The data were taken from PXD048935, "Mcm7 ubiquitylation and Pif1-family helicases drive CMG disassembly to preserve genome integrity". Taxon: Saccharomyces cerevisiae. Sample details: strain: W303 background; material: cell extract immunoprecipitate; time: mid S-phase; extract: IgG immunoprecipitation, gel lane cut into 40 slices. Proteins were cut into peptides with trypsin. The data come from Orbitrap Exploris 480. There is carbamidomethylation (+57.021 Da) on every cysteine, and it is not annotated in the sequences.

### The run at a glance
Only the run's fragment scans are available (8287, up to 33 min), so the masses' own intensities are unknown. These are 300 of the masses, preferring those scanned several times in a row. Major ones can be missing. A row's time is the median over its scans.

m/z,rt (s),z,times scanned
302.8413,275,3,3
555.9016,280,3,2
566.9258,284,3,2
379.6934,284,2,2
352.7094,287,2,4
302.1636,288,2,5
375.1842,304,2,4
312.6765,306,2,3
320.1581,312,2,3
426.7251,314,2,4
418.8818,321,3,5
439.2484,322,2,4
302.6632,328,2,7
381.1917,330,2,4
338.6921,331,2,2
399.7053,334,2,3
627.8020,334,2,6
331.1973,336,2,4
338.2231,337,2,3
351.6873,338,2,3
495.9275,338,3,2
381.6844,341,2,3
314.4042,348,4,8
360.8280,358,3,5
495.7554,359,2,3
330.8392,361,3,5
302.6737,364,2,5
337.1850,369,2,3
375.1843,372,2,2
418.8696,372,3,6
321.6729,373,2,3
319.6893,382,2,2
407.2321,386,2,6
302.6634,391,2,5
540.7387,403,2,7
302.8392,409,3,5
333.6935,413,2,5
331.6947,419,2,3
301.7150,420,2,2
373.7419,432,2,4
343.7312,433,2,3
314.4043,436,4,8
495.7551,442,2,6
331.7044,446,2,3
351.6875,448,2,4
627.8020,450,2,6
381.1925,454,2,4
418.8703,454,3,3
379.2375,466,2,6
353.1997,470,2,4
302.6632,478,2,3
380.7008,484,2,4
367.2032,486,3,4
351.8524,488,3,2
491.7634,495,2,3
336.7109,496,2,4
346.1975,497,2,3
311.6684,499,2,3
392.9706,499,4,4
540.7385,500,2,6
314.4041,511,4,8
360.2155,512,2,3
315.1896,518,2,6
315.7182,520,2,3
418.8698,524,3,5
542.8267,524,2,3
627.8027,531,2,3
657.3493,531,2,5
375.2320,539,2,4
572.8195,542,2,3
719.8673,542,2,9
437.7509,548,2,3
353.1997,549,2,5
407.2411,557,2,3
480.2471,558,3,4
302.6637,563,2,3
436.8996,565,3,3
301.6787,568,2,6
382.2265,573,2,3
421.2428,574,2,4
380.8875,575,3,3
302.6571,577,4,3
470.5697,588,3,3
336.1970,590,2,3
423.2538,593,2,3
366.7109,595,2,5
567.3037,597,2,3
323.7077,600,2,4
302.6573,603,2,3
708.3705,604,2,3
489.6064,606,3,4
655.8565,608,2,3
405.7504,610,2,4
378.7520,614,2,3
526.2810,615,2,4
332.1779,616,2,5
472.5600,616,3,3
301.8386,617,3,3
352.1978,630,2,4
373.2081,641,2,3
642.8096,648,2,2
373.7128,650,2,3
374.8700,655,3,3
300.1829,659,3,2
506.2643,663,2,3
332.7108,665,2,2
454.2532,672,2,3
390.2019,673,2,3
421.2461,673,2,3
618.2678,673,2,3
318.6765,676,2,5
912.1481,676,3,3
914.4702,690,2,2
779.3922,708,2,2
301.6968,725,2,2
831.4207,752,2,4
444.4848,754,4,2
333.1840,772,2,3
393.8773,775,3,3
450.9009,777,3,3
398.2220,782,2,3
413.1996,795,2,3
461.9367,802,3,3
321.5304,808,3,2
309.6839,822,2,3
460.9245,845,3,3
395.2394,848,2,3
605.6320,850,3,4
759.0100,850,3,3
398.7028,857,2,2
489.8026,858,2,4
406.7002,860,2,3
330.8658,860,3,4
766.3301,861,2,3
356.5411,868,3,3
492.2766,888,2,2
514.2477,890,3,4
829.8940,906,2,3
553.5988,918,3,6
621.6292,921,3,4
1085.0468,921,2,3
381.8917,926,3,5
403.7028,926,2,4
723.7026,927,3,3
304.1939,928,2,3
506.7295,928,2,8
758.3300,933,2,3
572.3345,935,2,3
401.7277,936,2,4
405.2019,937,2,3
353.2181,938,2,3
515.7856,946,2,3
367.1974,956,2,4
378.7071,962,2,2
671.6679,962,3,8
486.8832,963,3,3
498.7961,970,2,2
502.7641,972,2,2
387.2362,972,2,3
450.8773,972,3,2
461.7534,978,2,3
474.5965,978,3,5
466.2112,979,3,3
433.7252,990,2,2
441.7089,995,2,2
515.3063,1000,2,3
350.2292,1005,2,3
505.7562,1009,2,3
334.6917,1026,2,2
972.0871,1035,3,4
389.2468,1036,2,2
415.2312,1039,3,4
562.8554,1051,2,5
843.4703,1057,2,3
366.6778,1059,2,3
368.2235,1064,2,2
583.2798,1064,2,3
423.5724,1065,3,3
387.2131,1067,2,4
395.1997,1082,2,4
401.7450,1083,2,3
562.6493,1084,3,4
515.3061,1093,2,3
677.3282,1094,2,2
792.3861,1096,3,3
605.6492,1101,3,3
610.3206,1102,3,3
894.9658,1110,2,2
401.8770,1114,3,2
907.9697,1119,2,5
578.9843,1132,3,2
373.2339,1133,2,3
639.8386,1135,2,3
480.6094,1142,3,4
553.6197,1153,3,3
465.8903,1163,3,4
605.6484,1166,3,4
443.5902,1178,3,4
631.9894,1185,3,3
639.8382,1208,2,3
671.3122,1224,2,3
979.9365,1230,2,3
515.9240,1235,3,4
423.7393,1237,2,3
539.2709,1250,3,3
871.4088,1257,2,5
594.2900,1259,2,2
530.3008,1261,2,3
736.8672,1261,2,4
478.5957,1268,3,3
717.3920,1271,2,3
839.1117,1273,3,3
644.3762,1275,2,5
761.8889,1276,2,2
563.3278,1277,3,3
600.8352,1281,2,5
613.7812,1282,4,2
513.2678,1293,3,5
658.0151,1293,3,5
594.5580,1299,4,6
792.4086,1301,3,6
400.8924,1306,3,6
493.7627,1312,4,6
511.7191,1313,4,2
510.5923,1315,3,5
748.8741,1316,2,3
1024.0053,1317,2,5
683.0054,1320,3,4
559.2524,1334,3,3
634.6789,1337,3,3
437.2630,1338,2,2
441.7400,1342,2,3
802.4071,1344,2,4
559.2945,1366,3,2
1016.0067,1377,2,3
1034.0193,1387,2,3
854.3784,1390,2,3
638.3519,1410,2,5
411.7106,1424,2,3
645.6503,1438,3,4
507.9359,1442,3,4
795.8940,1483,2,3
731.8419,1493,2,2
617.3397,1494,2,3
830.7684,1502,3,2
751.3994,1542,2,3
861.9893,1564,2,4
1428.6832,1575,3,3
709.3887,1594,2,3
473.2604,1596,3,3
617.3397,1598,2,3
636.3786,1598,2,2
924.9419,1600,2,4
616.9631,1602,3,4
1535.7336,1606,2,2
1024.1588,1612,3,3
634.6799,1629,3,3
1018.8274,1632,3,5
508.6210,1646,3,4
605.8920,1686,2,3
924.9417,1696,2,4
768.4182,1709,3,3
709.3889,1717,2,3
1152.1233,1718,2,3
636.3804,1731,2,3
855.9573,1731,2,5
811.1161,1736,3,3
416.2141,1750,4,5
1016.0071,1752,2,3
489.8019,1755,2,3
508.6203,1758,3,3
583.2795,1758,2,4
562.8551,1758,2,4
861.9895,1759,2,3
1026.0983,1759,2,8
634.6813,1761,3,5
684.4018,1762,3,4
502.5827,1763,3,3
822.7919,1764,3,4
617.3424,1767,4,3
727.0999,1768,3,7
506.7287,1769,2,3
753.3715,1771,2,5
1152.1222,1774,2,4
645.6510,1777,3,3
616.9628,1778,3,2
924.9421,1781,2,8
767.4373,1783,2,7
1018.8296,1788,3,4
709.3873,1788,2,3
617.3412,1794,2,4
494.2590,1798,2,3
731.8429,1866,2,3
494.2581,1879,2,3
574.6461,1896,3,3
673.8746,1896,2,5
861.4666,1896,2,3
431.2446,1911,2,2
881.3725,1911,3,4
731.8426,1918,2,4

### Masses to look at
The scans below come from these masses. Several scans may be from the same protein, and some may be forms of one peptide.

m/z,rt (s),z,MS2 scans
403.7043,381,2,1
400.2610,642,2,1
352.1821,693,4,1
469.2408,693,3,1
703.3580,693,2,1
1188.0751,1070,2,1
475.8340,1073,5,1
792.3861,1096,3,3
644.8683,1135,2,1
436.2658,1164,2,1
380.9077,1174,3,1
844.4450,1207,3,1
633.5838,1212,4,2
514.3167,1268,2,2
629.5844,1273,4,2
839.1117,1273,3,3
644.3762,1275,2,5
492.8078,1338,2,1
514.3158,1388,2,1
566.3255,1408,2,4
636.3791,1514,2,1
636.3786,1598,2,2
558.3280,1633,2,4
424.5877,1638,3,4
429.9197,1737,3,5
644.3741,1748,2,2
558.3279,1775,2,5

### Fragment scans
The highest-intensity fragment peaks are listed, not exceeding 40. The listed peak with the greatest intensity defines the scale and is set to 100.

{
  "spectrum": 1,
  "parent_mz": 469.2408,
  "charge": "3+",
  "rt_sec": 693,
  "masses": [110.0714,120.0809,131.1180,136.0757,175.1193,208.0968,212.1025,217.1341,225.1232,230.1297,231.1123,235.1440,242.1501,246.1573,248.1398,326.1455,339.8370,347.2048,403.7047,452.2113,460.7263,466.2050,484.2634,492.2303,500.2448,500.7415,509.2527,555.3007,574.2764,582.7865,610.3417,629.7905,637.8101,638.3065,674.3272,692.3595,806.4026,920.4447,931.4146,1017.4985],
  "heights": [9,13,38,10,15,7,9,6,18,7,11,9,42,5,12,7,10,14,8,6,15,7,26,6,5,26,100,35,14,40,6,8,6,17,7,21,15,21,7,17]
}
ID: IQFPNNHAHTAR
Chance of being right: 0.99
Alternative assignments: -
From: Protein DIA2 (DIA2, Q08496)
Fragment annotation:
110.0714  immonium H
120.0809  immonium F
175.1193  y1
212.1025  internal PN
225.1232  b2-NH3
242.1501  b2
246.1573  y2
326.1455  internal PNN
339.8370  y9³⁺
347.2048  y3
403.7047  y7²⁺
452.2113  y8-NH3²⁺
460.7263  y8²⁺
484.2634  y4
500.2448  y9-H2O²⁺
500.7415  y9-NH3²⁺
509.2527  y9²⁺
555.3007  y5
574.2764  y10-NH3²⁺
582.7865  y10²⁺
637.8101  y11-H2O²⁺
638.3065  y11-NH3²⁺
692.3595  y6
806.4026  y7
920.4447  y8
1017.4985  y9

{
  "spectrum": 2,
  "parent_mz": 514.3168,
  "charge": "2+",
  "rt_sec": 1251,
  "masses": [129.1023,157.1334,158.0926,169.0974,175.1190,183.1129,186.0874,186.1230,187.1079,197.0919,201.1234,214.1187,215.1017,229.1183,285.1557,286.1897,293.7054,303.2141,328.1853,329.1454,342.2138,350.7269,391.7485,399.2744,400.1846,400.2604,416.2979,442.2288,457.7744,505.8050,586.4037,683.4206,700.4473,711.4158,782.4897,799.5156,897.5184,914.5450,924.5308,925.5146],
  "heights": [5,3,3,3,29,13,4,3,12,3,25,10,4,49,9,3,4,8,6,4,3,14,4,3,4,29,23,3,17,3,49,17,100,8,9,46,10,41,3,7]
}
ID: LDVNAVLKR
Chance of being right: 0.99
Alternative assignments: -
From: Protein DIA2 (DIA2, Q08496)
Fragment annotation:
158.0926  y1-NH3
175.1190  y1
186.0874  internal NA
186.1230  internal VN-CO
187.1079  internal DV-CO
201.1234  a2
214.1187  internal VN
215.1017  internal DV
229.1183  b2
285.1557  internal VNA
286.1897  y2-NH3
293.7054  y5²⁺
303.2141  y2
328.1853  b3
329.1454  internal DVN
342.2138  y6-NH3²⁺
350.7269  y6²⁺
391.7485  y7-NH3²⁺
399.2744  y3-NH3
400.1846  internal DVNA
400.2604  y7²⁺
416.2979  y3
442.2288  b4
457.7744  y8²⁺
505.8050  prec-NH3²⁺
586.4037  y5
683.4206  y6-NH3
700.4473  y6
782.4897  y7-NH3
799.5156  y7
897.5184  y8-NH3
914.5450  y8

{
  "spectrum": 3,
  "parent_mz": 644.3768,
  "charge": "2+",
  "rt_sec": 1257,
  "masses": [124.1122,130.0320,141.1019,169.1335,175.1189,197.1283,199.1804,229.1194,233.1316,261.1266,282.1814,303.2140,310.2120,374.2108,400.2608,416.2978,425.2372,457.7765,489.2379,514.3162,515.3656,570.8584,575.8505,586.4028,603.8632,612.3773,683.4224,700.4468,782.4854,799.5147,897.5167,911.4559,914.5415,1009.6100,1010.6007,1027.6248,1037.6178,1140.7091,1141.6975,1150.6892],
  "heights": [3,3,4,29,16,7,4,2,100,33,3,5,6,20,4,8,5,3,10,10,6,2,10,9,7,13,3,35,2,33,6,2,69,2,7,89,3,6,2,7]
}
Relative to scan 2, the neutral mass is about 260.12 Da heavier. Recurring here: that scan's y2, y3, y5, y6, y7, y7²⁺, y8 and y8²⁺. Moved by the same mass: scan 2's b2 to 489.2379 (b4 here).
ID: M(ox)ILDVNAVLKR
Chance of being right: 0.99
Alternative assignments: -
From: Protein DIA2 (DIA2, Q08496)
Fragment annotation:
175.1189  y1
197.1283  b2-CH4SO
229.1194  internal LD
233.1316  a2
261.1266  b2
303.2140  y2
310.2120  b3-CH4SO
374.2108  b3
400.2608  y7²⁺
416.2978  y3
425.2372  b4-CH4SO
457.7765  y8²⁺
489.2379  b4
514.3162  y9²⁺
515.3656  y4
570.8584  y10²⁺
586.4028  y5
612.3773  prec-CH4SO²⁺
683.4224  y6-NH3
700.4468  y6
782.4854  y7-NH3
799.5147  y7
897.5167  y8-NH3
914.5415  y8
1009.6100  y9-H2O
1010.6007  y9-NH3
1027.6248  y9
1140.7091  y10

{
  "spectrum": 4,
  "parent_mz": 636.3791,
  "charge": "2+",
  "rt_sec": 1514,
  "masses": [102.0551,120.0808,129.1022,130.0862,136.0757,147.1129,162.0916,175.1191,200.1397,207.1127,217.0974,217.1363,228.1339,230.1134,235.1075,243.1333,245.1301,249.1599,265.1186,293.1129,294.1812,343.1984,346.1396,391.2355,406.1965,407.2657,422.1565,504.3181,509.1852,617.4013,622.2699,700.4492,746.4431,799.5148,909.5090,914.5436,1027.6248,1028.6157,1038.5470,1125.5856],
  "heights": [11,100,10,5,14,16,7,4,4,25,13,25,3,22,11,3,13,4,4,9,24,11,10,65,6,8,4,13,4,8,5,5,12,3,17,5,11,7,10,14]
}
Compared with scan 3, the neutral mass is about 16.00 Da lighter. The peaks in common include that scan's y1, y6, y7, y8 and y9. Moved by the same mass: scan 3's b2 to 245.1301.
ID: MILDVNAVLKR
Chance of being right: 0.90
Alternative assignments: -
From: Protein DIA2 (DIA2, Q08496)
Fragment annotation:
175.1191  y1
217.1363  a2
245.1301  b2
700.4492  y6
799.5148  y7
914.5436  y8
1027.6248  y9

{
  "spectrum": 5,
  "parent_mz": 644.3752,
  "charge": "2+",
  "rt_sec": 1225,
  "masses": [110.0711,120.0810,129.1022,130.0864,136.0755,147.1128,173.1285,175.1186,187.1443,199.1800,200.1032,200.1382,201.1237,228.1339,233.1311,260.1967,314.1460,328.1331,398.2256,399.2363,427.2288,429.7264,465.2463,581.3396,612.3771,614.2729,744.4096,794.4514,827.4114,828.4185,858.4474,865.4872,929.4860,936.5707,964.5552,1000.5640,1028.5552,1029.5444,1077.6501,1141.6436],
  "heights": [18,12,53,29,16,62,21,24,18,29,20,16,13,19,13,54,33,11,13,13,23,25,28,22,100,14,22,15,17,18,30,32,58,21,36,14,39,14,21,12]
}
ID: RM(ox)ILDVNAVLK
Chance of being right: 0.99
Alternative assignments: -
From: Protein DIA2 (DIA2, Q08496)
Fragment annotation:
129.1022  y1-H2O
130.0864  y1-NH3
147.1128  y1
260.1967  y2
429.7264  b7²⁺
465.2463  b8²⁺
581.3396  b5-CH4SO
612.3771  prec-CH4SO²⁺
744.4096  b6
794.4514  b7-CH4SO
858.4474  b7
865.4872  b8-CH4SO
929.4860  b8
964.5552  b9-CH4SO
1000.5640  a9
1028.5552  b9
1141.6436  b10

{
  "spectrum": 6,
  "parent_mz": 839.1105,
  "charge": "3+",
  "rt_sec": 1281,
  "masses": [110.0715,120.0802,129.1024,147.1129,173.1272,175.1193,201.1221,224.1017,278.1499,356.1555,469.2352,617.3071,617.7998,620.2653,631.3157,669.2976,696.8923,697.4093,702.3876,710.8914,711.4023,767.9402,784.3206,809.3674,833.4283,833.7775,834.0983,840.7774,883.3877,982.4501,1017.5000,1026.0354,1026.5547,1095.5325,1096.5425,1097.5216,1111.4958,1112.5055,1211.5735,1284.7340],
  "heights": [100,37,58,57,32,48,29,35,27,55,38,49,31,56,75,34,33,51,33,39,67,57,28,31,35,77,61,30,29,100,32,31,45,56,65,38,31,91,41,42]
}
ID: RLSKLEEINLSHLSSLNDSTMK
Chance of being right: 0.60
Alternative assignments: -
From: Protein DIA2 (DIA2, Q08496), if the peptide is right
Fragment annotation:
110.0715  immonium H
129.1024  y1-H2O
147.1129  y1
278.1499  y2
702.3876  b12-NH3²⁺
710.8914  b12²⁺
833.4283  prec-NH3³⁺
982.4501  y9
1095.5325  y10
1096.5425  y10+i

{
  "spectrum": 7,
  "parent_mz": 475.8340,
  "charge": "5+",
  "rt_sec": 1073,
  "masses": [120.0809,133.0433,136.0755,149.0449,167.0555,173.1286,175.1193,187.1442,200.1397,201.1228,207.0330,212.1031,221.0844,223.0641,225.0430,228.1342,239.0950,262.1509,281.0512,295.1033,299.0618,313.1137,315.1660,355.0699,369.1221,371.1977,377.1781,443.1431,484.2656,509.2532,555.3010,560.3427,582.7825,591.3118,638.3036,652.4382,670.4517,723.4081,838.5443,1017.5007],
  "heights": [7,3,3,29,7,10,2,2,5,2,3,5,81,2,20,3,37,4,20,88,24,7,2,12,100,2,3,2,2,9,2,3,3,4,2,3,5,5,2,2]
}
Relative to scan 1, this peptide measures about 969.43 Da heavier. Shared peaks include scan 1's y1, y4, y5, y9, y9²⁺ and y10²⁺.
ID: SLNIGNCPNIQFPNNHAHTAR
Chance of being right: 0.90
Alternative assignments: -
From: Protein DIA2 (DIA2, Q08496)
Fragment annotation:
120.0809  immonium F
133.0433  immonium C(cam)
173.1286  a2
175.1193  y1
201.1228  b2
315.1660  b3
484.2656  y4
509.2532  y9²⁺
555.3010  y5
582.7825  y10²⁺
638.3036  y11-NH3²⁺
1017.5007  y9

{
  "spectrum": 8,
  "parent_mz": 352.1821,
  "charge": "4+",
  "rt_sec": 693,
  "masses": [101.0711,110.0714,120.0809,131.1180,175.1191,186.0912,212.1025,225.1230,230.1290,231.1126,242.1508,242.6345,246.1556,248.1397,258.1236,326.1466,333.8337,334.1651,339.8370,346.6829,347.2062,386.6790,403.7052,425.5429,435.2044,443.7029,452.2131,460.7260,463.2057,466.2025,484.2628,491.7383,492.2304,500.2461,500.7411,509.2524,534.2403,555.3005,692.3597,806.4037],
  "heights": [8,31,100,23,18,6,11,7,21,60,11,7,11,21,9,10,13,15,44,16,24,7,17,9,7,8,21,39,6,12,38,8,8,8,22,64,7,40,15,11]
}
The same neutral mass as scan 1, at another charge and at about the same time. Recurring here: that scan's y4, y5, y6, y7, y7²⁺, y8²⁺, y9²⁺ and y9³⁺.
ID: IQFPNNHAHTAR
Chance of being right: 0.99
Alternative assignments: -
From: Protein DIA2 (DIA2, Q08496)
Fragment annotation:
101.0711  immonium Q
110.0714  immonium H
120.0809  immonium F
175.1191  y1
212.1025  internal PN
225.1230  b2-NH3
242.1508  b2
242.6345  y4²⁺
246.1556  y2
326.1466  internal PNN
339.8370  y9³⁺
346.6829  y6²⁺
347.2062  y3
403.7052  y7²⁺
452.2131  y8-NH3²⁺
460.7260  y8²⁺
463.2057  internal PNNH
484.2628  y4
500.2461  y9-H2O²⁺
500.7411  y9-NH3²⁺
509.2524  y9²⁺
534.2403  internal PNNHA
555.3005  y5
692.3597  y6
806.4037  y7

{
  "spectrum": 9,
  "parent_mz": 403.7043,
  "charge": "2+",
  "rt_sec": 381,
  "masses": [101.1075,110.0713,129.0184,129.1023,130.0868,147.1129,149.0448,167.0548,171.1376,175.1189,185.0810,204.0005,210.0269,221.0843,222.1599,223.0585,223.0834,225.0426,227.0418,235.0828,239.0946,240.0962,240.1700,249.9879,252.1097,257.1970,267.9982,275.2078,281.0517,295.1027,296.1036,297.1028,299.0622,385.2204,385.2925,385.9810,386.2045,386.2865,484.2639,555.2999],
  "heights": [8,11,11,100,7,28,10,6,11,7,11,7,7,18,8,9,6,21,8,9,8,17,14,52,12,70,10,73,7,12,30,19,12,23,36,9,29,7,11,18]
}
ID: NHAHTAR
Chance of being right: 0.35
Alternative assignments: -
From: Protein DIA2 (DIA2, Q08496), if the peptide is right
Fragment annotation:
110.0713  immonium H
175.1189  y1
235.0828  b2-NH3
252.1097  b2
484.2639  y4
555.2999  y5

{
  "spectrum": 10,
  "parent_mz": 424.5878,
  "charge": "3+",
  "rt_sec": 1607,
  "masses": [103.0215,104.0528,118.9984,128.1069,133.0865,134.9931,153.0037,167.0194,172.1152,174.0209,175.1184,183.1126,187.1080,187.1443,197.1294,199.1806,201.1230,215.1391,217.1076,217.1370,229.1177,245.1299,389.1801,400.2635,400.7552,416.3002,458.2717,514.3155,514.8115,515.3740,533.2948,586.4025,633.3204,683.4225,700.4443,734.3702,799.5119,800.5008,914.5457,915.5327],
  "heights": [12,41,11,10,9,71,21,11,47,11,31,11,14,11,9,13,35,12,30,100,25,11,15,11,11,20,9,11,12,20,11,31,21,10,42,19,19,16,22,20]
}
Same neutral mass as scan 4, in a different charge state, but 2 min later. Shared peaks include scan 4's b2, y1, y6, y7 and y8.
ID: MILDVNAVLKR
Chance of being right: 0.99
Alternative assignments: -
From: Protein DIA2 (DIA2, Q08496)
Fragment annotation:
104.0528  immonium M
175.1184  y1
201.1230  internal LD-CO
217.1370  a2
229.1177  internal LD
245.1299  b2
400.2635  y7²⁺
416.3002  y3
514.3155  y9²⁺
515.3740  y4
586.4025  y5
683.4225  y6-NH3
700.4443  y6
799.5119  y7
914.5457  y8

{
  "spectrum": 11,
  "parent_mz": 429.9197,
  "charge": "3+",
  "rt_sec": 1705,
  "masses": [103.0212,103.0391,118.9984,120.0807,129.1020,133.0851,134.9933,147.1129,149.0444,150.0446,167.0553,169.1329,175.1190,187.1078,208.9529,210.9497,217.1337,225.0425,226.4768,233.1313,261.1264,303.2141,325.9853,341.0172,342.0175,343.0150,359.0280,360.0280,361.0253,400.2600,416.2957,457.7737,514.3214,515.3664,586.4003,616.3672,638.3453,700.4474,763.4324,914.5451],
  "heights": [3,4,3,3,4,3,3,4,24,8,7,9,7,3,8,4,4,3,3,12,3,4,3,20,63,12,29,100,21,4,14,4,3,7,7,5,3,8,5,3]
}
The same neutral mass as scan 3, at another charge, but 7 min later. Recurring here: that scan's y3, y4, y5, y6, y7²⁺, y8, y8²⁺ and y9²⁺.
ID: M(ox)ILDVNAVLKR
Chance of being right: 0.99
Alternative assignments: -
From: Protein DIA2 (DIA2, Q08496)
Fragment annotation:
175.1190  y1
233.1313  a2
261.1264  b2
303.2141  y2
400.2600  y7²⁺
416.2957  y3
457.7737  y8²⁺
514.3214  y9²⁺
515.3664  y4
586.4003  y5
700.4474  y6
914.5451  y8

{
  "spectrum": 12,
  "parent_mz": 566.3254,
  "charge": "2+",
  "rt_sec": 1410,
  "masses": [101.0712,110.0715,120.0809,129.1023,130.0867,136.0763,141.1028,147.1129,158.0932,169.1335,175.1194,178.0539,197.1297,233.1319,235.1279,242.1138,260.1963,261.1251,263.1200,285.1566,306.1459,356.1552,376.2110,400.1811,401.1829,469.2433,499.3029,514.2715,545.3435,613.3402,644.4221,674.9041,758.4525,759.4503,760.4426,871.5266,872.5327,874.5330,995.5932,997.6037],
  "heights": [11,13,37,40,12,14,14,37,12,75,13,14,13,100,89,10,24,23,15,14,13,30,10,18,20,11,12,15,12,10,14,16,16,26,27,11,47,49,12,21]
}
Compared with scan 11, the neutral mass is about 156.10 Da lighter. Recurring here: scan 11's b2. Moved by the same mass: scan 11's y2 to 147.1129 (y1 here), y3 to 260.1963 (y2 here), y8 to 758.4525 (y7 here).
ID: M(ox)ILDVNAVLK
Chance of being right: 0.90
Alternative assignments: -
From: Protein DIA2 (DIA2, Q08496)
Fragment annotation:
129.1023  y1-H2O
130.0867  y1-NH3
147.1129  y1
197.1297  b2-CH4SO
233.1319  a2
260.1963  y2
261.1251  b2
285.1566  internal VNA
400.1811  internal DVNA
758.4525  y7
871.5266  y8

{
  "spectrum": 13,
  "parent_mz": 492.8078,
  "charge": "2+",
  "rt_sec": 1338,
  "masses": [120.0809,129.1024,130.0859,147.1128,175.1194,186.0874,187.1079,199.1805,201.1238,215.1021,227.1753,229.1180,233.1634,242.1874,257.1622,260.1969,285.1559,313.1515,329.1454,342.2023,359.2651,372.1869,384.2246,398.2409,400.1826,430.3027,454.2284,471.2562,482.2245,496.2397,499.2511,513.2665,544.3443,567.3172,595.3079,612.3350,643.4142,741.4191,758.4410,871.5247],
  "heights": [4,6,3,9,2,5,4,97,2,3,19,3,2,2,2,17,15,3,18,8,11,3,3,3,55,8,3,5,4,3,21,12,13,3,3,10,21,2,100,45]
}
Against scan 12, the neutral mass is about 147.04 Da lighter. Recurring here: scan 12's y1, y2, y7 and y8.
ID: ILDVNAVLK
Chance of being right: 0.99
Alternative assignments: -
From: Protein DIA2 (DIA2, Q08496)
Fragment annotation:
129.1024  y1-H2O
130.0859  y1-NH3
147.1128  y1
186.0874  internal NA
187.1079  internal DV-CO
199.1805  a2
201.1238  internal LD-CO
215.1021  internal DV
227.1753  b2
229.1180  internal LD
242.1874  y2-H2O
260.1969  y2
285.1559  internal VNA
329.1454  internal DVN
342.2023  b3
359.2651  y3
384.2246  internal VNAV
398.2409  internal NAVL
400.1826  internal DVNA
430.3027  y4
544.3443  y5
643.4142  y6
741.4191  y7-NH3
758.4410  y7
871.5247  y8

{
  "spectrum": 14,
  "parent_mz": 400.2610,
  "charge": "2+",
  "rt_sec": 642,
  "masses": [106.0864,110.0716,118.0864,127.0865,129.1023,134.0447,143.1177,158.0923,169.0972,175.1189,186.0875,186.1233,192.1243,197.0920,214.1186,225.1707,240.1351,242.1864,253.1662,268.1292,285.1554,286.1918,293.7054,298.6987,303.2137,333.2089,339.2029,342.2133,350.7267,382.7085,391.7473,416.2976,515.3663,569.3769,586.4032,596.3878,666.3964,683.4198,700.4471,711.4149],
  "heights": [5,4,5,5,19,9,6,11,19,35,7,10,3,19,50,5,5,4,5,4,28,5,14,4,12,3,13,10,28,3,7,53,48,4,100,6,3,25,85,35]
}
Against scan 2, the neutral mass is about 228.11 Da lighter. The peaks in common include that scan's y1, y2, y3, y5, y5²⁺, y6 and y6²⁺. Moved by the same mass: scan 2's b4 to 214.1186 (b2 here).
ID: VNAVLKR
Chance of being right: 0.99
Alternative assignments: -
From: Protein DIA2 (DIA2, Q08496)
Fragment annotation:
158.0923  y1-NH3
175.1189  y1
186.0875  internal NA
186.1233  a2
197.0920  b2-NH3
214.1186  b2
242.1864  internal LK
268.1292  b3-NH3
285.1554  b3
293.7054  y5²⁺
303.2137  y2
342.2133  y6-NH3²⁺
350.7267  y6²⁺
391.7473  prec-NH3²⁺
416.2976  y3
515.3663  y4
569.3769  y5-NH3
586.4032  y5
683.4198  y6-NH3
700.4471  y6

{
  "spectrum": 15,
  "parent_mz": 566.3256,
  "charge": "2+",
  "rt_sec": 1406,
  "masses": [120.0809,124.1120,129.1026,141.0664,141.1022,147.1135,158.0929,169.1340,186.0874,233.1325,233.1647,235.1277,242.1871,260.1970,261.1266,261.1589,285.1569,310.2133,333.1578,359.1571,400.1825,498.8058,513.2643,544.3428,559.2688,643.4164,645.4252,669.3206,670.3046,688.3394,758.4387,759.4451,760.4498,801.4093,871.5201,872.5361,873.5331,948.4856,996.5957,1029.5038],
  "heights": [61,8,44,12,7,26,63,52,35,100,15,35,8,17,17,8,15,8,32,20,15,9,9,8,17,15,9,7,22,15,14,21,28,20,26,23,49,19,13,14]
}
The same precursor as scan 12 and at about the same time. The peaks in common include that scan's b2, y1, y2, y7 and y8.
ID: M(ox)ILDVNAVLK
Chance of being right: 0.99
Alternative assignments: -
From: Protein DIA2 (DIA2, Q08496)
Fragment annotation:
129.1026  y1-H2O
147.1135  y1
233.1325  a2
242.1871  y2-H2O
260.1970  y2
261.1266  b2
285.1569  internal VNA
310.2133  b3-CH4SO
400.1825  internal DVNA
544.3428  y5
643.4164  y6
758.4387  y7
871.5201  y8

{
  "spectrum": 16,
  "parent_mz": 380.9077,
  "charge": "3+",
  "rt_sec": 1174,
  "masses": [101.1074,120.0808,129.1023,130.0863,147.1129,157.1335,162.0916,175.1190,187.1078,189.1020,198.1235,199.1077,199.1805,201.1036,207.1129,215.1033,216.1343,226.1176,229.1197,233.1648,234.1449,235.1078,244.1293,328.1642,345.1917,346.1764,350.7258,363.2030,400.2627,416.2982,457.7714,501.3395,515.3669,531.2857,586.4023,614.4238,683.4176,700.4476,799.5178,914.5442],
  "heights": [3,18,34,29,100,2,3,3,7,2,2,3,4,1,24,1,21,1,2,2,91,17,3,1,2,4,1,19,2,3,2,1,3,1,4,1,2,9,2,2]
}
Compared with scan 2, the neutral mass is about 113.08 Da heavier. The peaks in common include scan 2's y3, y5, y6, y6²⁺, y7, y7²⁺, y8 and y8²⁺.
ID: ILDVNAVLKR
Chance of being right: 0.90
Alternative assignments: -
From: Protein DIA2 (DIA2, Q08496)
Fragment annotation:
101.1074  immonium K
175.1190  y1
199.1805  a2
350.7258  y6²⁺
400.2627  y7²⁺
416.2982  y3
457.7714  y8²⁺
515.3669  y4
586.4023  y5
683.4176  y6-NH3
700.4476  y6
799.5178  y7
914.5442  y8

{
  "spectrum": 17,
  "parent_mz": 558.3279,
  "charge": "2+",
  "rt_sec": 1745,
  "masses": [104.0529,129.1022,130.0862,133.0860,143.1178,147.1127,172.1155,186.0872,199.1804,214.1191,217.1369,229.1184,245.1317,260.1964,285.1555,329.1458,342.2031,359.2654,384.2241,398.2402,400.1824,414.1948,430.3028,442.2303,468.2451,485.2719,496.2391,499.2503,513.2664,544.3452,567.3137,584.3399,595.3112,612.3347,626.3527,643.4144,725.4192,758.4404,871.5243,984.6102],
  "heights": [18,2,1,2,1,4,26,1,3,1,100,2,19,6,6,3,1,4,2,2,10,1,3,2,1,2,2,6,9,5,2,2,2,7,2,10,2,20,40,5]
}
Compared with scan 12, this peptide measures about 15.99 Da lighter. The peaks in common include that scan's y1, y2, y7 and y8. Moved by the same mass: that scan's b2 to 245.1317.
ID: MILDVNAVLK
Chance of being right: 0.99
Alternative assignments: -
From: Protein DIA2 (DIA2, Q08496)
Fragment annotation:
104.0529  immonium M
129.1022  y1-H2O
130.0862  y1-NH3
147.1127  y1
186.0872  internal NA
214.1191  internal VN
217.1369  a2
229.1184  internal LD
245.1317  b2
260.1964  y2
285.1555  internal VNA
329.1458  internal DVN
342.2031  internal ILD
359.2654  y3
384.2241  internal VNAV
398.2402  internal NAVL
400.1824  internal DVNA
430.3028  y4
442.2303  internal LDVN
544.3452  y5
643.4144  y6
758.4404  y7
871.5243  y8
984.6102  y9

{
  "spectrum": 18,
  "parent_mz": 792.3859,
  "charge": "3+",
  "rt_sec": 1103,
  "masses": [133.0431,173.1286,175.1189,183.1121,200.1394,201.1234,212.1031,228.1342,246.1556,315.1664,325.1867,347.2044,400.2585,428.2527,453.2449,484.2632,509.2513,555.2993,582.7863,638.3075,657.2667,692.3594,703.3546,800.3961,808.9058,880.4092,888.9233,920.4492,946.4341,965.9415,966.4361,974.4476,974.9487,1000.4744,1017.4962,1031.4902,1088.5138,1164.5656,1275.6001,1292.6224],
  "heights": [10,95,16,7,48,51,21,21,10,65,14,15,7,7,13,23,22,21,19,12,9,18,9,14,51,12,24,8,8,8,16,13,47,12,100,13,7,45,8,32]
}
Same neutral mass as scan 7, in a different charge state. The peaks in common include that scan's b2, b3, y1, y4, y5, y9, y9²⁺ and y10²⁺.
ID: SLNIGNCPNIQFPNNHAHTAR
Chance of being right: 0.99
Alternative assignments: -
From: Protein DIA2 (DIA2, Q08496)
Fragment annotation:
133.0431  immonium C(cam)
173.1286  a2
175.1189  y1
183.1121  b2-H2O
200.1394  internal LN-CO
201.1234  b2
212.1031  internal PN
228.1342  internal LN
246.1556  y2
315.1664  b3
325.1867  internal PNI
347.2044  y3
400.2585  a4
428.2527  b4
453.2449  internal PNIQ
484.2632  y4
509.2513  y9²⁺
555.2993  y5
582.7863  y10²⁺
638.3075  y11-NH3²⁺
692.3594  y6
703.3546  y12²⁺
800.3961  y14-NH3²⁺
808.9058  y14²⁺
880.4092  y15-NH3²⁺
888.9233  y15²⁺
920.4492  y8
965.9415  y17-NH3²⁺
966.4361  y17-NH3²⁺+i
974.4476  y17²⁺
1000.4744  y9-NH3
1017.4962  y9
1164.5656  y10
1275.6001  y11-NH3
1292.6224  y11

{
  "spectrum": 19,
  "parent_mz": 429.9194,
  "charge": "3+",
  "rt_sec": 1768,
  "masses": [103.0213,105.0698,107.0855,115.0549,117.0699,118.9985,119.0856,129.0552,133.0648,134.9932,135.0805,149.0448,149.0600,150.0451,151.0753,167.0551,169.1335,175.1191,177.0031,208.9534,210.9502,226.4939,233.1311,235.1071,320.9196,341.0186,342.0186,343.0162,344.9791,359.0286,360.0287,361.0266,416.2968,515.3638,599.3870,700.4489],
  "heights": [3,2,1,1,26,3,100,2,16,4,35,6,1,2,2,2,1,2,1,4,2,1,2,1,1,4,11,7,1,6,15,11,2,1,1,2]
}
The same precursor as scan 11. The peaks in common include scan 11's y1, y3, y4 and y6.
ID: M(ox)ILDVNAVLKR
Chance of being right: 0.90
Alternative assignments: -
From: Protein DIA2 (DIA2, Q08496)
Fragment annotation:
175.1191  y1
233.1311  a2
416.2968  y3
515.3638  y4
700.4489  y6

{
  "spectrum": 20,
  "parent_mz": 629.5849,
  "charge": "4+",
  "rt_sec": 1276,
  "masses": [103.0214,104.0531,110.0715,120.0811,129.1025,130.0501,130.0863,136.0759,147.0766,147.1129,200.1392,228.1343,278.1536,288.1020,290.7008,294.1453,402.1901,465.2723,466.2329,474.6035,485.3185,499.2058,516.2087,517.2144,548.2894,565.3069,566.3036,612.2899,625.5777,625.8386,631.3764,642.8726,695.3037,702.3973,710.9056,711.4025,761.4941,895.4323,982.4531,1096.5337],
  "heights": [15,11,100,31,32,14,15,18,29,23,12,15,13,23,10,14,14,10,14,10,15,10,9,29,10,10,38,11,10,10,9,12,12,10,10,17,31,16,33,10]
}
ID: RLSKLEEINLSHLSSLNDSTMK
Chance of being right: 0.90
Alternative assignments: -
From: Protein DIA2 (DIA2, Q08496)
Fragment annotation:
104.0531  immonium M
110.0715  immonium H
129.1025  y1-H2O
130.0863  y1-NH3
147.1129  y1
200.1392  b5³⁺
228.1343  internal IN
278.1536  y2
290.7008  b5-H2O²⁺
466.2329  y4
485.3185  b4
695.3037  y6
710.9056  b12²⁺
711.4025  b12²⁺+i
982.4531  y9

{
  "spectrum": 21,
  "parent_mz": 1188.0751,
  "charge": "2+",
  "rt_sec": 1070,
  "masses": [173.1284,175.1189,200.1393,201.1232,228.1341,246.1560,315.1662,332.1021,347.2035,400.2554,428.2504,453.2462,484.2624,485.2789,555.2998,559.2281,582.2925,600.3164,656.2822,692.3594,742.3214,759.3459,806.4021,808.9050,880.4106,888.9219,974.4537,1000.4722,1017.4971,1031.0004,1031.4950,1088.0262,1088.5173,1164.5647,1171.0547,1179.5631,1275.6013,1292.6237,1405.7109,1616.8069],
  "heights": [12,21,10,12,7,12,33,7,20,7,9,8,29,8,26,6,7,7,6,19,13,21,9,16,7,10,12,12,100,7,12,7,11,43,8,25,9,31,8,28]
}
Same neutral mass as scan 18, at another charge. Recurring here: scan 18's y5, y6, y9, y10, y11, y14²⁺, y15²⁺ and y17²⁺.
ID: SLNIGNCPNIQFPNNHAHTAR
Chance of being right: 0.99
Alternative assignments: -
From: Protein DIA2 (DIA2, Q08496)
Fragment annotation:
173.1284  a2
175.1189  y1
200.1393  internal LN-CO
201.1232  b2
228.1341  internal LN
246.1560  y2
315.1662  b3
332.1021  internal GNC
347.2035  y3
400.2554  a4
428.2504  b4
453.2462  internal PNIQ
484.2624  y4
555.2998  y5
582.2925  b6-NH3
600.3164  internal PNIQF
692.3594  y6
742.3214  b7-NH3
759.3459  b7
806.4021  y7
808.9050  y14²⁺
880.4106  y15-NH3²⁺
888.9219  y15²⁺
974.4537  y17²⁺
1000.4722  y9-NH3
1017.4971  y9
1031.0004  y18²⁺
1031.4950  y18²⁺+i
1088.0262  y19²⁺
1164.5647  y10
1179.5631  prec-NH3²⁺
1275.6013  y11-NH3
1292.6237  y11
1405.7109  y12
1616.8069  y14

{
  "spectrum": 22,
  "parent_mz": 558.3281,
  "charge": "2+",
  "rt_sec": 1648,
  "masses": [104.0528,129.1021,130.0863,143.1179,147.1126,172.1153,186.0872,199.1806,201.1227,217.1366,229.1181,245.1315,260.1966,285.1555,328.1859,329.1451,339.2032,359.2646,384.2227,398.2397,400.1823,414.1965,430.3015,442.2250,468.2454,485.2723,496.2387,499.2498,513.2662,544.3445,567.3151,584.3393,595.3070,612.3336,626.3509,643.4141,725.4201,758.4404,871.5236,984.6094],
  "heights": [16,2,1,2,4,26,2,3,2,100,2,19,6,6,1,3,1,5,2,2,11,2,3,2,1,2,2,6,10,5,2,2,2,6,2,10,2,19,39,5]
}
Same precursor as scan 17, but 2 min earlier. Recurring here: that scan's y2, y3, y4, y5, y6, y7, y8 and y9.
ID: MILDVNAVLK
Chance of being right: 0.99
Alternative assignments: -
From: Protein DIA2 (DIA2, Q08496)
Fragment annotation:
104.0528  immonium M
129.1021  y1-H2O
130.0863  y1-NH3
147.1126  y1
186.0872  internal NA
201.1227  internal LD-CO
217.1366  a2
229.1181  internal LD
245.1315  b2
260.1966  y2
285.1555  internal VNA
328.1859  internal LDV
329.1451  internal DVN
359.2646  y3
384.2227  internal VNAV
398.2397  internal NAVL
400.1823  internal DVNA
430.3015  y4
544.3445  y5
643.4141  y6
758.4404  y7
871.5236  y8
984.6094  y9

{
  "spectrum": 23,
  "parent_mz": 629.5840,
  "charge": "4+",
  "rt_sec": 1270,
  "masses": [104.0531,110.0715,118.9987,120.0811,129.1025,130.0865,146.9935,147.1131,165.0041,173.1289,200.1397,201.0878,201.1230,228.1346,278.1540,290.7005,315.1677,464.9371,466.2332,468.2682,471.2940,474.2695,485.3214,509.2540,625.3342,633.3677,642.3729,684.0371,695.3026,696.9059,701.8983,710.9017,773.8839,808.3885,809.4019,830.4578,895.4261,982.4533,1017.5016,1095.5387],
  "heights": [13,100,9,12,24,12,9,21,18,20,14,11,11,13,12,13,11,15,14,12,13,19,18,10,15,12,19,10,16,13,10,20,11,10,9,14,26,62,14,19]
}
Same precursor as scan 20 and at about the same time. Recurring here: scan 20's b4, b5³⁺, b12²⁺, y1, y2, y4, y6 and y9.
ID: RLSKLEEINLSHLSSLNDSTMK
Chance of being right: 0.99
Alternative assignments: -
From: Protein DIA2 (DIA2, Q08496)
Fragment annotation:
104.0531  immonium M
110.0715  immonium H
129.1025  y1-H2O
130.0865  y1-NH3
147.1131  y1
173.1289  internal LS-CO
200.1397  b5³⁺
201.1230  internal LS
228.1346  internal IN
278.1540  y2
290.7005  b5-H2O²⁺
315.1677  internal NLS
466.2332  y4
474.2695  b12³⁺
485.3214  b4
625.3342  prec-NH3⁴⁺
633.3677  b11-H2O²⁺
642.3729  b11²⁺
684.0371  b18³⁺
695.3026  y6
701.8983  b12-H2O²⁺
710.9017  b12²⁺
773.8839  y14²⁺
808.3885  y7
895.4261  y8
982.4533  y9
1095.5387  y10

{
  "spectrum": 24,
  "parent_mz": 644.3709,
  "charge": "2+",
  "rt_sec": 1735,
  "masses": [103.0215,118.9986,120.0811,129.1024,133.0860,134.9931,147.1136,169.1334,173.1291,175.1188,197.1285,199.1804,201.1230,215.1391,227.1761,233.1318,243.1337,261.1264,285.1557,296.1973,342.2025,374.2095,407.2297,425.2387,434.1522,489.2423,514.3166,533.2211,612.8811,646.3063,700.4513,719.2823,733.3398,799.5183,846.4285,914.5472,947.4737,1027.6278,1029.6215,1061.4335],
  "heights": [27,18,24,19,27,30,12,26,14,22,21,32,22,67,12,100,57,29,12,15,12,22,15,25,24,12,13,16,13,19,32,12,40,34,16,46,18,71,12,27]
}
The same neutral mass as scan 11, at another charge. The peaks in common include scan 11's b2, y1, y6, y8 and y9²⁺.
ID: M(ox)ILDVNAVLKR
Chance of being right: 0.90
Alternative assignments: -
From: Protein DIA2 (DIA2, Q08496)
Fragment annotation:
175.1188  y1
197.1285  b2-CH4SO
233.1318  a2
261.1264  b2
285.1557  internal VNA
342.2025  internal ILD
374.2095  b3
425.2387  b4-CH4SO
489.2423  b4
514.3166  y9²⁺
700.4513  y6
799.5183  y7
914.5472  y8
1027.6278  y9

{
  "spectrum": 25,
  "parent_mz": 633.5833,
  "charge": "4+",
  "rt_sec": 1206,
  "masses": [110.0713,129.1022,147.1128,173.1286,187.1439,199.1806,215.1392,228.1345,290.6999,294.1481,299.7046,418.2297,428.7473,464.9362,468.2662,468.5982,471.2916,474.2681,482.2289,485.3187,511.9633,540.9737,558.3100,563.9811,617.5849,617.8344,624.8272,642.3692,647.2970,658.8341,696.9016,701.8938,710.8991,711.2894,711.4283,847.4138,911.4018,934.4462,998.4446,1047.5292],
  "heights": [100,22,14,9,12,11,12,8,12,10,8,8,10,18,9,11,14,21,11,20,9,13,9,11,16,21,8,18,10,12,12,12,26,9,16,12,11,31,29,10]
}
Relative to scan 20, the neutral mass is about 15.99 Da heavier. Recurring here: that scan's b4, b12²⁺ and y1. Shifted by that mass: that scan's y2 to 294.1481, y4 to 482.2289, y9 to 998.4446.
ID: RLSKLEEINLSHLSSLNDSTM(ox)K
Chance of being right: 0.99
Alternative assignments: -
From: Protein DIA2 (DIA2, Q08496)
Fragment annotation:
110.0713  immonium H
129.1022  y1-H2O
147.1128  y1
228.1345  internal IN
290.6999  b5-H2O²⁺
294.1481  y2
299.7046  b5²⁺
418.2297  y4-CH4SO
428.7473  b7²⁺
474.2681  b12³⁺
482.2289  y4
485.3187  b4
511.9633  b13³⁺
540.9737  b14³⁺
617.5849  prec-CH4SO⁴⁺
617.8344  prec-CH4SO⁴⁺+i
642.3692  b11²⁺
647.2970  y6-CH4SO
701.8938  b12-H2O²⁺
710.8991  b12²⁺
847.4138  y8-CH4SO
934.4462  y9-CH4SO
998.4446  y9
1047.5292  y10-CH4SO

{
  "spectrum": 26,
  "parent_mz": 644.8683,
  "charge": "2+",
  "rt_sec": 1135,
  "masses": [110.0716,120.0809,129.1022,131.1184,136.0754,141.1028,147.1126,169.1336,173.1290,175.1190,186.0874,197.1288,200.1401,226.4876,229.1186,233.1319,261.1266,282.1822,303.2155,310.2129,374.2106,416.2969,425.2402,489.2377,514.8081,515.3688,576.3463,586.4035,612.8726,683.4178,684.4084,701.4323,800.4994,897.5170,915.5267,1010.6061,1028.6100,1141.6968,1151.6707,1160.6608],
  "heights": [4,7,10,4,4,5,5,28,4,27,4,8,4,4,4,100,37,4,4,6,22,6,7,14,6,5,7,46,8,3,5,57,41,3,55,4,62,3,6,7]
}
Compared with scan 3, this peptide measures about 0.98 Da heavier. Shared peaks include scan 3's b2, b3, b4, y1, y2, y3, y4 and y5. Moved by the same mass, divided by the ion's charge: that scan's y6 to 701.4323, y7 to 800.4994, y8 to 915.5267, y9 to 1028.6100, y9²⁺ to 514.8081.
ID: M(ox)ILDVN(deam)AVLKR
Chance of being right: 0.99
Alternative assignments: -
From: Protein DIA2 (DIA2, Q08496)
Fragment annotation:
175.1190  y1
197.1288  b2-CH4SO
229.1186  internal LD
233.1319  a2
261.1266  b2
303.2155  y2
310.2129  b3-CH4SO
374.2106  b3
416.2969  y3
425.2402  b4-CH4SO
489.2377  b4
514.8081  y9²⁺
515.3688  y4
586.4035  y5
612.8726  prec-CH4SO²⁺
684.4084  y6-NH3
701.4323  y6
800.4994  y7
897.5170  y8-H2O
915.5267  y8
1010.6061  y9-H2O
1028.6100  y9
1141.6968  y10

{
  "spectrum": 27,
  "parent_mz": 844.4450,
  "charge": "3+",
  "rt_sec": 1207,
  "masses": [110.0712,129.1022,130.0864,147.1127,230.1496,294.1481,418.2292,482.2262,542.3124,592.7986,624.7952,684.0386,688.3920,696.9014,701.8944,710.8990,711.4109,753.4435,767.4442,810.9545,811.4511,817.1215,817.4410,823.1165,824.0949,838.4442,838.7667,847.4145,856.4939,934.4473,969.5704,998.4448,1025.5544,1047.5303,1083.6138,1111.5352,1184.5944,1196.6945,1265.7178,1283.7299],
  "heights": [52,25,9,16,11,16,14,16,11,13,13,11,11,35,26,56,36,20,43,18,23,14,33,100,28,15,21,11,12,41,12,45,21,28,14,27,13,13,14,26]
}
Same neutral mass as scan 25, in a different charge state and at about the same time. The peaks in common include scan 25's b12²⁺, y1, y2, y4 and y9.
ID: RLSKLEEINLSHLSSLNDSTM(ox)K
Chance of being right: 0.99
Alternative assignments: -
From: Protein DIA2 (DIA2, Q08496)
Fragment annotation:
110.0712  immonium H
129.1022  y1-H2O
130.0864  y1-NH3
147.1127  y1
230.1496  y2-CH4SO
294.1481  y2
418.2292  y4-CH4SO
482.2262  y4
542.3124  b9²⁺
592.7986  y11-CH4SO²⁺
624.7952  y11²⁺
701.8944  b12-H2O²⁺
710.8990  b12²⁺
767.4442  b13²⁺
810.9545  b14²⁺
811.4511  b14²⁺+i
838.4442  prec-H2O³⁺
838.7667  prec-NH3³⁺
847.4145  y8-CH4SO
856.4939  b7
934.4473  y9-CH4SO
969.5704  b8
998.4448  y9
1025.5544  b18²⁺
1047.5303  y10-CH4SO
1083.6138  b9
1111.5352  y10
1184.5944  b21-NH3²⁺
1196.6945  b10
1265.7178  b11-H2O
1283.7299  b11

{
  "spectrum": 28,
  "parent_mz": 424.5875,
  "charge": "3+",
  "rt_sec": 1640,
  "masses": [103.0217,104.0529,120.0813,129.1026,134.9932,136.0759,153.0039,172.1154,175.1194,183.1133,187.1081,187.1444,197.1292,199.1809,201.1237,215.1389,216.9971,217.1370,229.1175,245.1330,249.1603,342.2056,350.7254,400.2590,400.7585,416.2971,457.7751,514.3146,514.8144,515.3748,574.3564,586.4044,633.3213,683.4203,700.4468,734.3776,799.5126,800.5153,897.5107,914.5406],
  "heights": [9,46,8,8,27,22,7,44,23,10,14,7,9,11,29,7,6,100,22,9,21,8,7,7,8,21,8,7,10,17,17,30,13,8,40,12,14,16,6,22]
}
The same precursor as scan 10. Recurring here: scan 10's y3, y4, y5, y6, y7, y7²⁺, y8 and y9²⁺.
ID: MILDVNAVLKR
Chance of being right: 0.99
Alternative assignments: -
From: Protein DIA2 (DIA2, Q08496)
Fragment annotation:
104.0529  immonium M
175.1194  y1
201.1237  internal LD-CO
217.1370  a2
229.1175  internal LD
245.1330  b2
350.7254  y6²⁺
400.2590  y7²⁺
416.2971  y3
457.7751  y8²⁺
514.3146  y9²⁺
515.3748  y4
586.4044  y5
683.4203  y6-NH3
700.4468  y6
799.5126  y7
897.5107  y8-NH3
914.5406  y8

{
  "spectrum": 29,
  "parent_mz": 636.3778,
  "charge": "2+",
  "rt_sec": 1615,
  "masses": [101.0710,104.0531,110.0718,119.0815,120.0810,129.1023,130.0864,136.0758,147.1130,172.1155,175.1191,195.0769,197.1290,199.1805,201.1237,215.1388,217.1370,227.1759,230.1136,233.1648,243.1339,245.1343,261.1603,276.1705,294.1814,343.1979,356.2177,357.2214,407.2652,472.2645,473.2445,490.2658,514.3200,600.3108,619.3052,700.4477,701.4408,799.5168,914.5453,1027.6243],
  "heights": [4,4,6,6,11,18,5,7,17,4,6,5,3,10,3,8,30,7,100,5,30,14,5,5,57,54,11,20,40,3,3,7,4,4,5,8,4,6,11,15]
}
The same neutral mass as scan 28, at another charge and at about the same time. The peaks in common include that scan's b2, y1, y6, y7, y8 and y9²⁺.
ID: MILDVNAVLKR
Chance of being right: 0.99
Alternative assignments: -
From: Protein DIA2 (DIA2, Q08496)
Fragment annotation:
104.0531  immonium M
175.1191  y1
217.1370  a2
245.1343  b2
473.2445  b4
514.3200  y9²⁺
700.4477  y6
799.5168  y7
914.5453  y8
1027.6243  y9

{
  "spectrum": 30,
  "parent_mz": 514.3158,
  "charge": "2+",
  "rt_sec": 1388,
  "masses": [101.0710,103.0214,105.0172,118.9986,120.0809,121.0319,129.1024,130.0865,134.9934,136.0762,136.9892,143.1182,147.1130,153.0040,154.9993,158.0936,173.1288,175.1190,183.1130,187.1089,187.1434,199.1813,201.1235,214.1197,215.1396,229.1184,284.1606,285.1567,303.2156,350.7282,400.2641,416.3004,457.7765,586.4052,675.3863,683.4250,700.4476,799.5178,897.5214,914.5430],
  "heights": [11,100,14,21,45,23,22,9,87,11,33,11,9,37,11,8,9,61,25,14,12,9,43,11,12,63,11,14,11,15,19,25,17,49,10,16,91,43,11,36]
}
The same precursor as scan 2, but 2 min later. Shared peaks include scan 2's y3, y5, y6, y6²⁺, y7, y7²⁺, y8 and y8²⁺.
ID: LDVNAVLKR
Chance of being right: 0.99
Alternative assignments: -
From: Protein DIA2 (DIA2, Q08496)
Fragment annotation:
158.0936  y1-NH3
175.1190  y1
201.1235  a2
214.1197  internal VN
229.1184  b2
285.1567  internal VNA
303.2156  y2
350.7282  y6²⁺
400.2641  y7²⁺
416.3004  y3
457.7765  y8²⁺
586.4052  y5
683.4250  y6-NH3
700.4476  y6
799.5178  y7
897.5214  y8-NH3
914.5430  y8

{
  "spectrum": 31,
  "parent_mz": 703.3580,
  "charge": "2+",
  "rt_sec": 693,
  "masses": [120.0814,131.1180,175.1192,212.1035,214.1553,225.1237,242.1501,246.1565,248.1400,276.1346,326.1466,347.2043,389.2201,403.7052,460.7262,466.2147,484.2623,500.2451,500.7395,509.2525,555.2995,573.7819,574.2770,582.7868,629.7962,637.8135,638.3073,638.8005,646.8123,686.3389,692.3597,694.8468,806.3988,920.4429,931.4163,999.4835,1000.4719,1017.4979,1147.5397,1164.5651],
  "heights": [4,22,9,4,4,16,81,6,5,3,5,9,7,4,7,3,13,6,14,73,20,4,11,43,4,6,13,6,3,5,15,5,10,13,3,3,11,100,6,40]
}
Same neutral mass as scan 1, at another charge and at about the same time. Recurring here: that scan's y6, y7, y7²⁺, y8, y8²⁺, y9, y9²⁺ and y10²⁺.
ID: IQFPNNHAHTAR
Chance of being right: 0.99
Alternative assignments: -
From: Protein DIA2 (DIA2, Q08496)
Fragment annotation:
120.0814  immonium F
175.1192  y1
212.1035  internal PN
214.1553  a2
225.1237  b2-NH3
242.1501  b2
246.1565  y2
248.1400  internal QF-CO
276.1346  internal QF
326.1466  internal PNN
347.2043  y3
389.2201  b3
403.7052  y7²⁺
460.7262  y8²⁺
484.2623  y4
500.2451  y9-H2O²⁺
500.7395  y9-NH3²⁺
509.2525  y9²⁺
555.2995  y5
573.7819  y10-H2O²⁺
574.2770  y10-NH3²⁺
582.7868  y10²⁺
637.8135  y11-H2O²⁺
638.3073  y11-NH3²⁺
646.8123  y11²⁺
692.3597  y6
694.8468  prec-NH3²⁺
806.3988  y7
920.4429  y8
999.4835  y9-H2O
1000.4719  y9-NH3
1017.4979  y9
1147.5397  y10-NH3
1164.5651  y10

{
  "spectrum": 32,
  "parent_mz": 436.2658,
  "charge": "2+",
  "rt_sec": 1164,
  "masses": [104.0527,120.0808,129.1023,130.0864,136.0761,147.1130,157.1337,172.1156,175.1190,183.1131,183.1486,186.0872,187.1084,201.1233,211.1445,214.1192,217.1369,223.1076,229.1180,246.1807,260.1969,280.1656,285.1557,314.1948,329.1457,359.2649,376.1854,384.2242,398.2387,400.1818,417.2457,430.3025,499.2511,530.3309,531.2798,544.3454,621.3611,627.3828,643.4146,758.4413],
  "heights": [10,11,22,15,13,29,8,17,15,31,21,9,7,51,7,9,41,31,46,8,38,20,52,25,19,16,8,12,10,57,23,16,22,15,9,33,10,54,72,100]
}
Compared with scan 13, this peptide measures about 113.08 Da lighter. The peaks in common include scan 13's y1, y2, y3, y4, y5, y6 and y7. Shifted by that mass: scan 13's b3 to 229.1180 (b2 here).
ID: LDVNAVLK
Chance of being right: 0.99
Alternative assignments: -
From: Protein DIA2 (DIA2, Q08496)
Fragment annotation:
129.1023  y1-H2O
130.0864  y1-NH3
147.1130  y1
186.0872  internal NA
201.1233  a2
214.1192  internal VN
229.1180  b2
260.1969  y2
285.1557  internal VNA
329.1457  internal DVN
359.2649  y3
384.2242  internal VNAV
398.2387  internal NAVL
400.1818  internal DVNA
430.3025  y4
544.3454  y5
643.4146  y6
758.4413  y7

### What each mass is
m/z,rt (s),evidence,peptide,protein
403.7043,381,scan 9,NHAHTAR (only a guess),"DIA2, if the peptide is right"
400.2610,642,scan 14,VNAVLKR,DIA2
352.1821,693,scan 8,IQFPNNHAHTAR,DIA2
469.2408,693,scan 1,IQFPNNHAHTAR,DIA2
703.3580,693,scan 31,IQFPNNHAHTAR,DIA2
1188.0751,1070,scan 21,SLNIGNCPNIQFPNNHAHTAR,DIA2
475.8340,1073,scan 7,SLNIGNCPNIQFPNNHAHTAR,DIA2
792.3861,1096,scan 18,SLNIGNCPNIQFPNNHAHTAR,DIA2
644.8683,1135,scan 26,M(ox)ILDVN(deam)AVLKR,DIA2
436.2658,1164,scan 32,LDVNAVLK,DIA2
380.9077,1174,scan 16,ILDVNAVLKR,DIA2
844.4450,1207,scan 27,RLSKLEEINLSHLSSLNDSTM(ox)K,DIA2
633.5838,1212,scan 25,RLSKLEEINLSHLSSLNDSTM(ox)K,DIA2
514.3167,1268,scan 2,LDVNAVLKR,DIA2
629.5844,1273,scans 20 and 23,RLSKLEEINLSHLSSLNDSTMK,DIA2
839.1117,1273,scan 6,RLSKLEEINLSHLSSLNDSTMK (uncertain),"DIA2, if the peptide is right"
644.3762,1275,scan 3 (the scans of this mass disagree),M(ox)ILDVNAVLKR,DIA2
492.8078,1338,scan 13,ILDVNAVLK,DIA2
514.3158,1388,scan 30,LDVNAVLKR,DIA2
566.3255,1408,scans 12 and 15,M(ox)ILDVNAVLK,DIA2
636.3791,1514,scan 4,MILDVNAVLKR,DIA2
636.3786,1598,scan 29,MILDVNAVLKR,DIA2
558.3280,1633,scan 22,MILDVNAVLK,DIA2
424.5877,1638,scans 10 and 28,MILDVNAVLKR,DIA2
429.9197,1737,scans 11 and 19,M(ox)ILDVNAVLKR,DIA2
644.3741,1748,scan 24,M(ox)ILDVNAVLKR,DIA2
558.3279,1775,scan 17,MILDVNAVLK,DIA2

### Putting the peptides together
- Scans 1, 2, 3, 4, 5, 7, 8, 10, 11, 12, 13, 14, 15, 16, 17, 18, 19, 20, 21, 22, 23, 24, 25, 26, 27, 28, 29, 30, 31 and 32: 11 peptides of Protein DIA2 (DIA2, Q08496). These scans cover residues 584-636 of its 732 residues. Scans 6 and 9 may belong here too.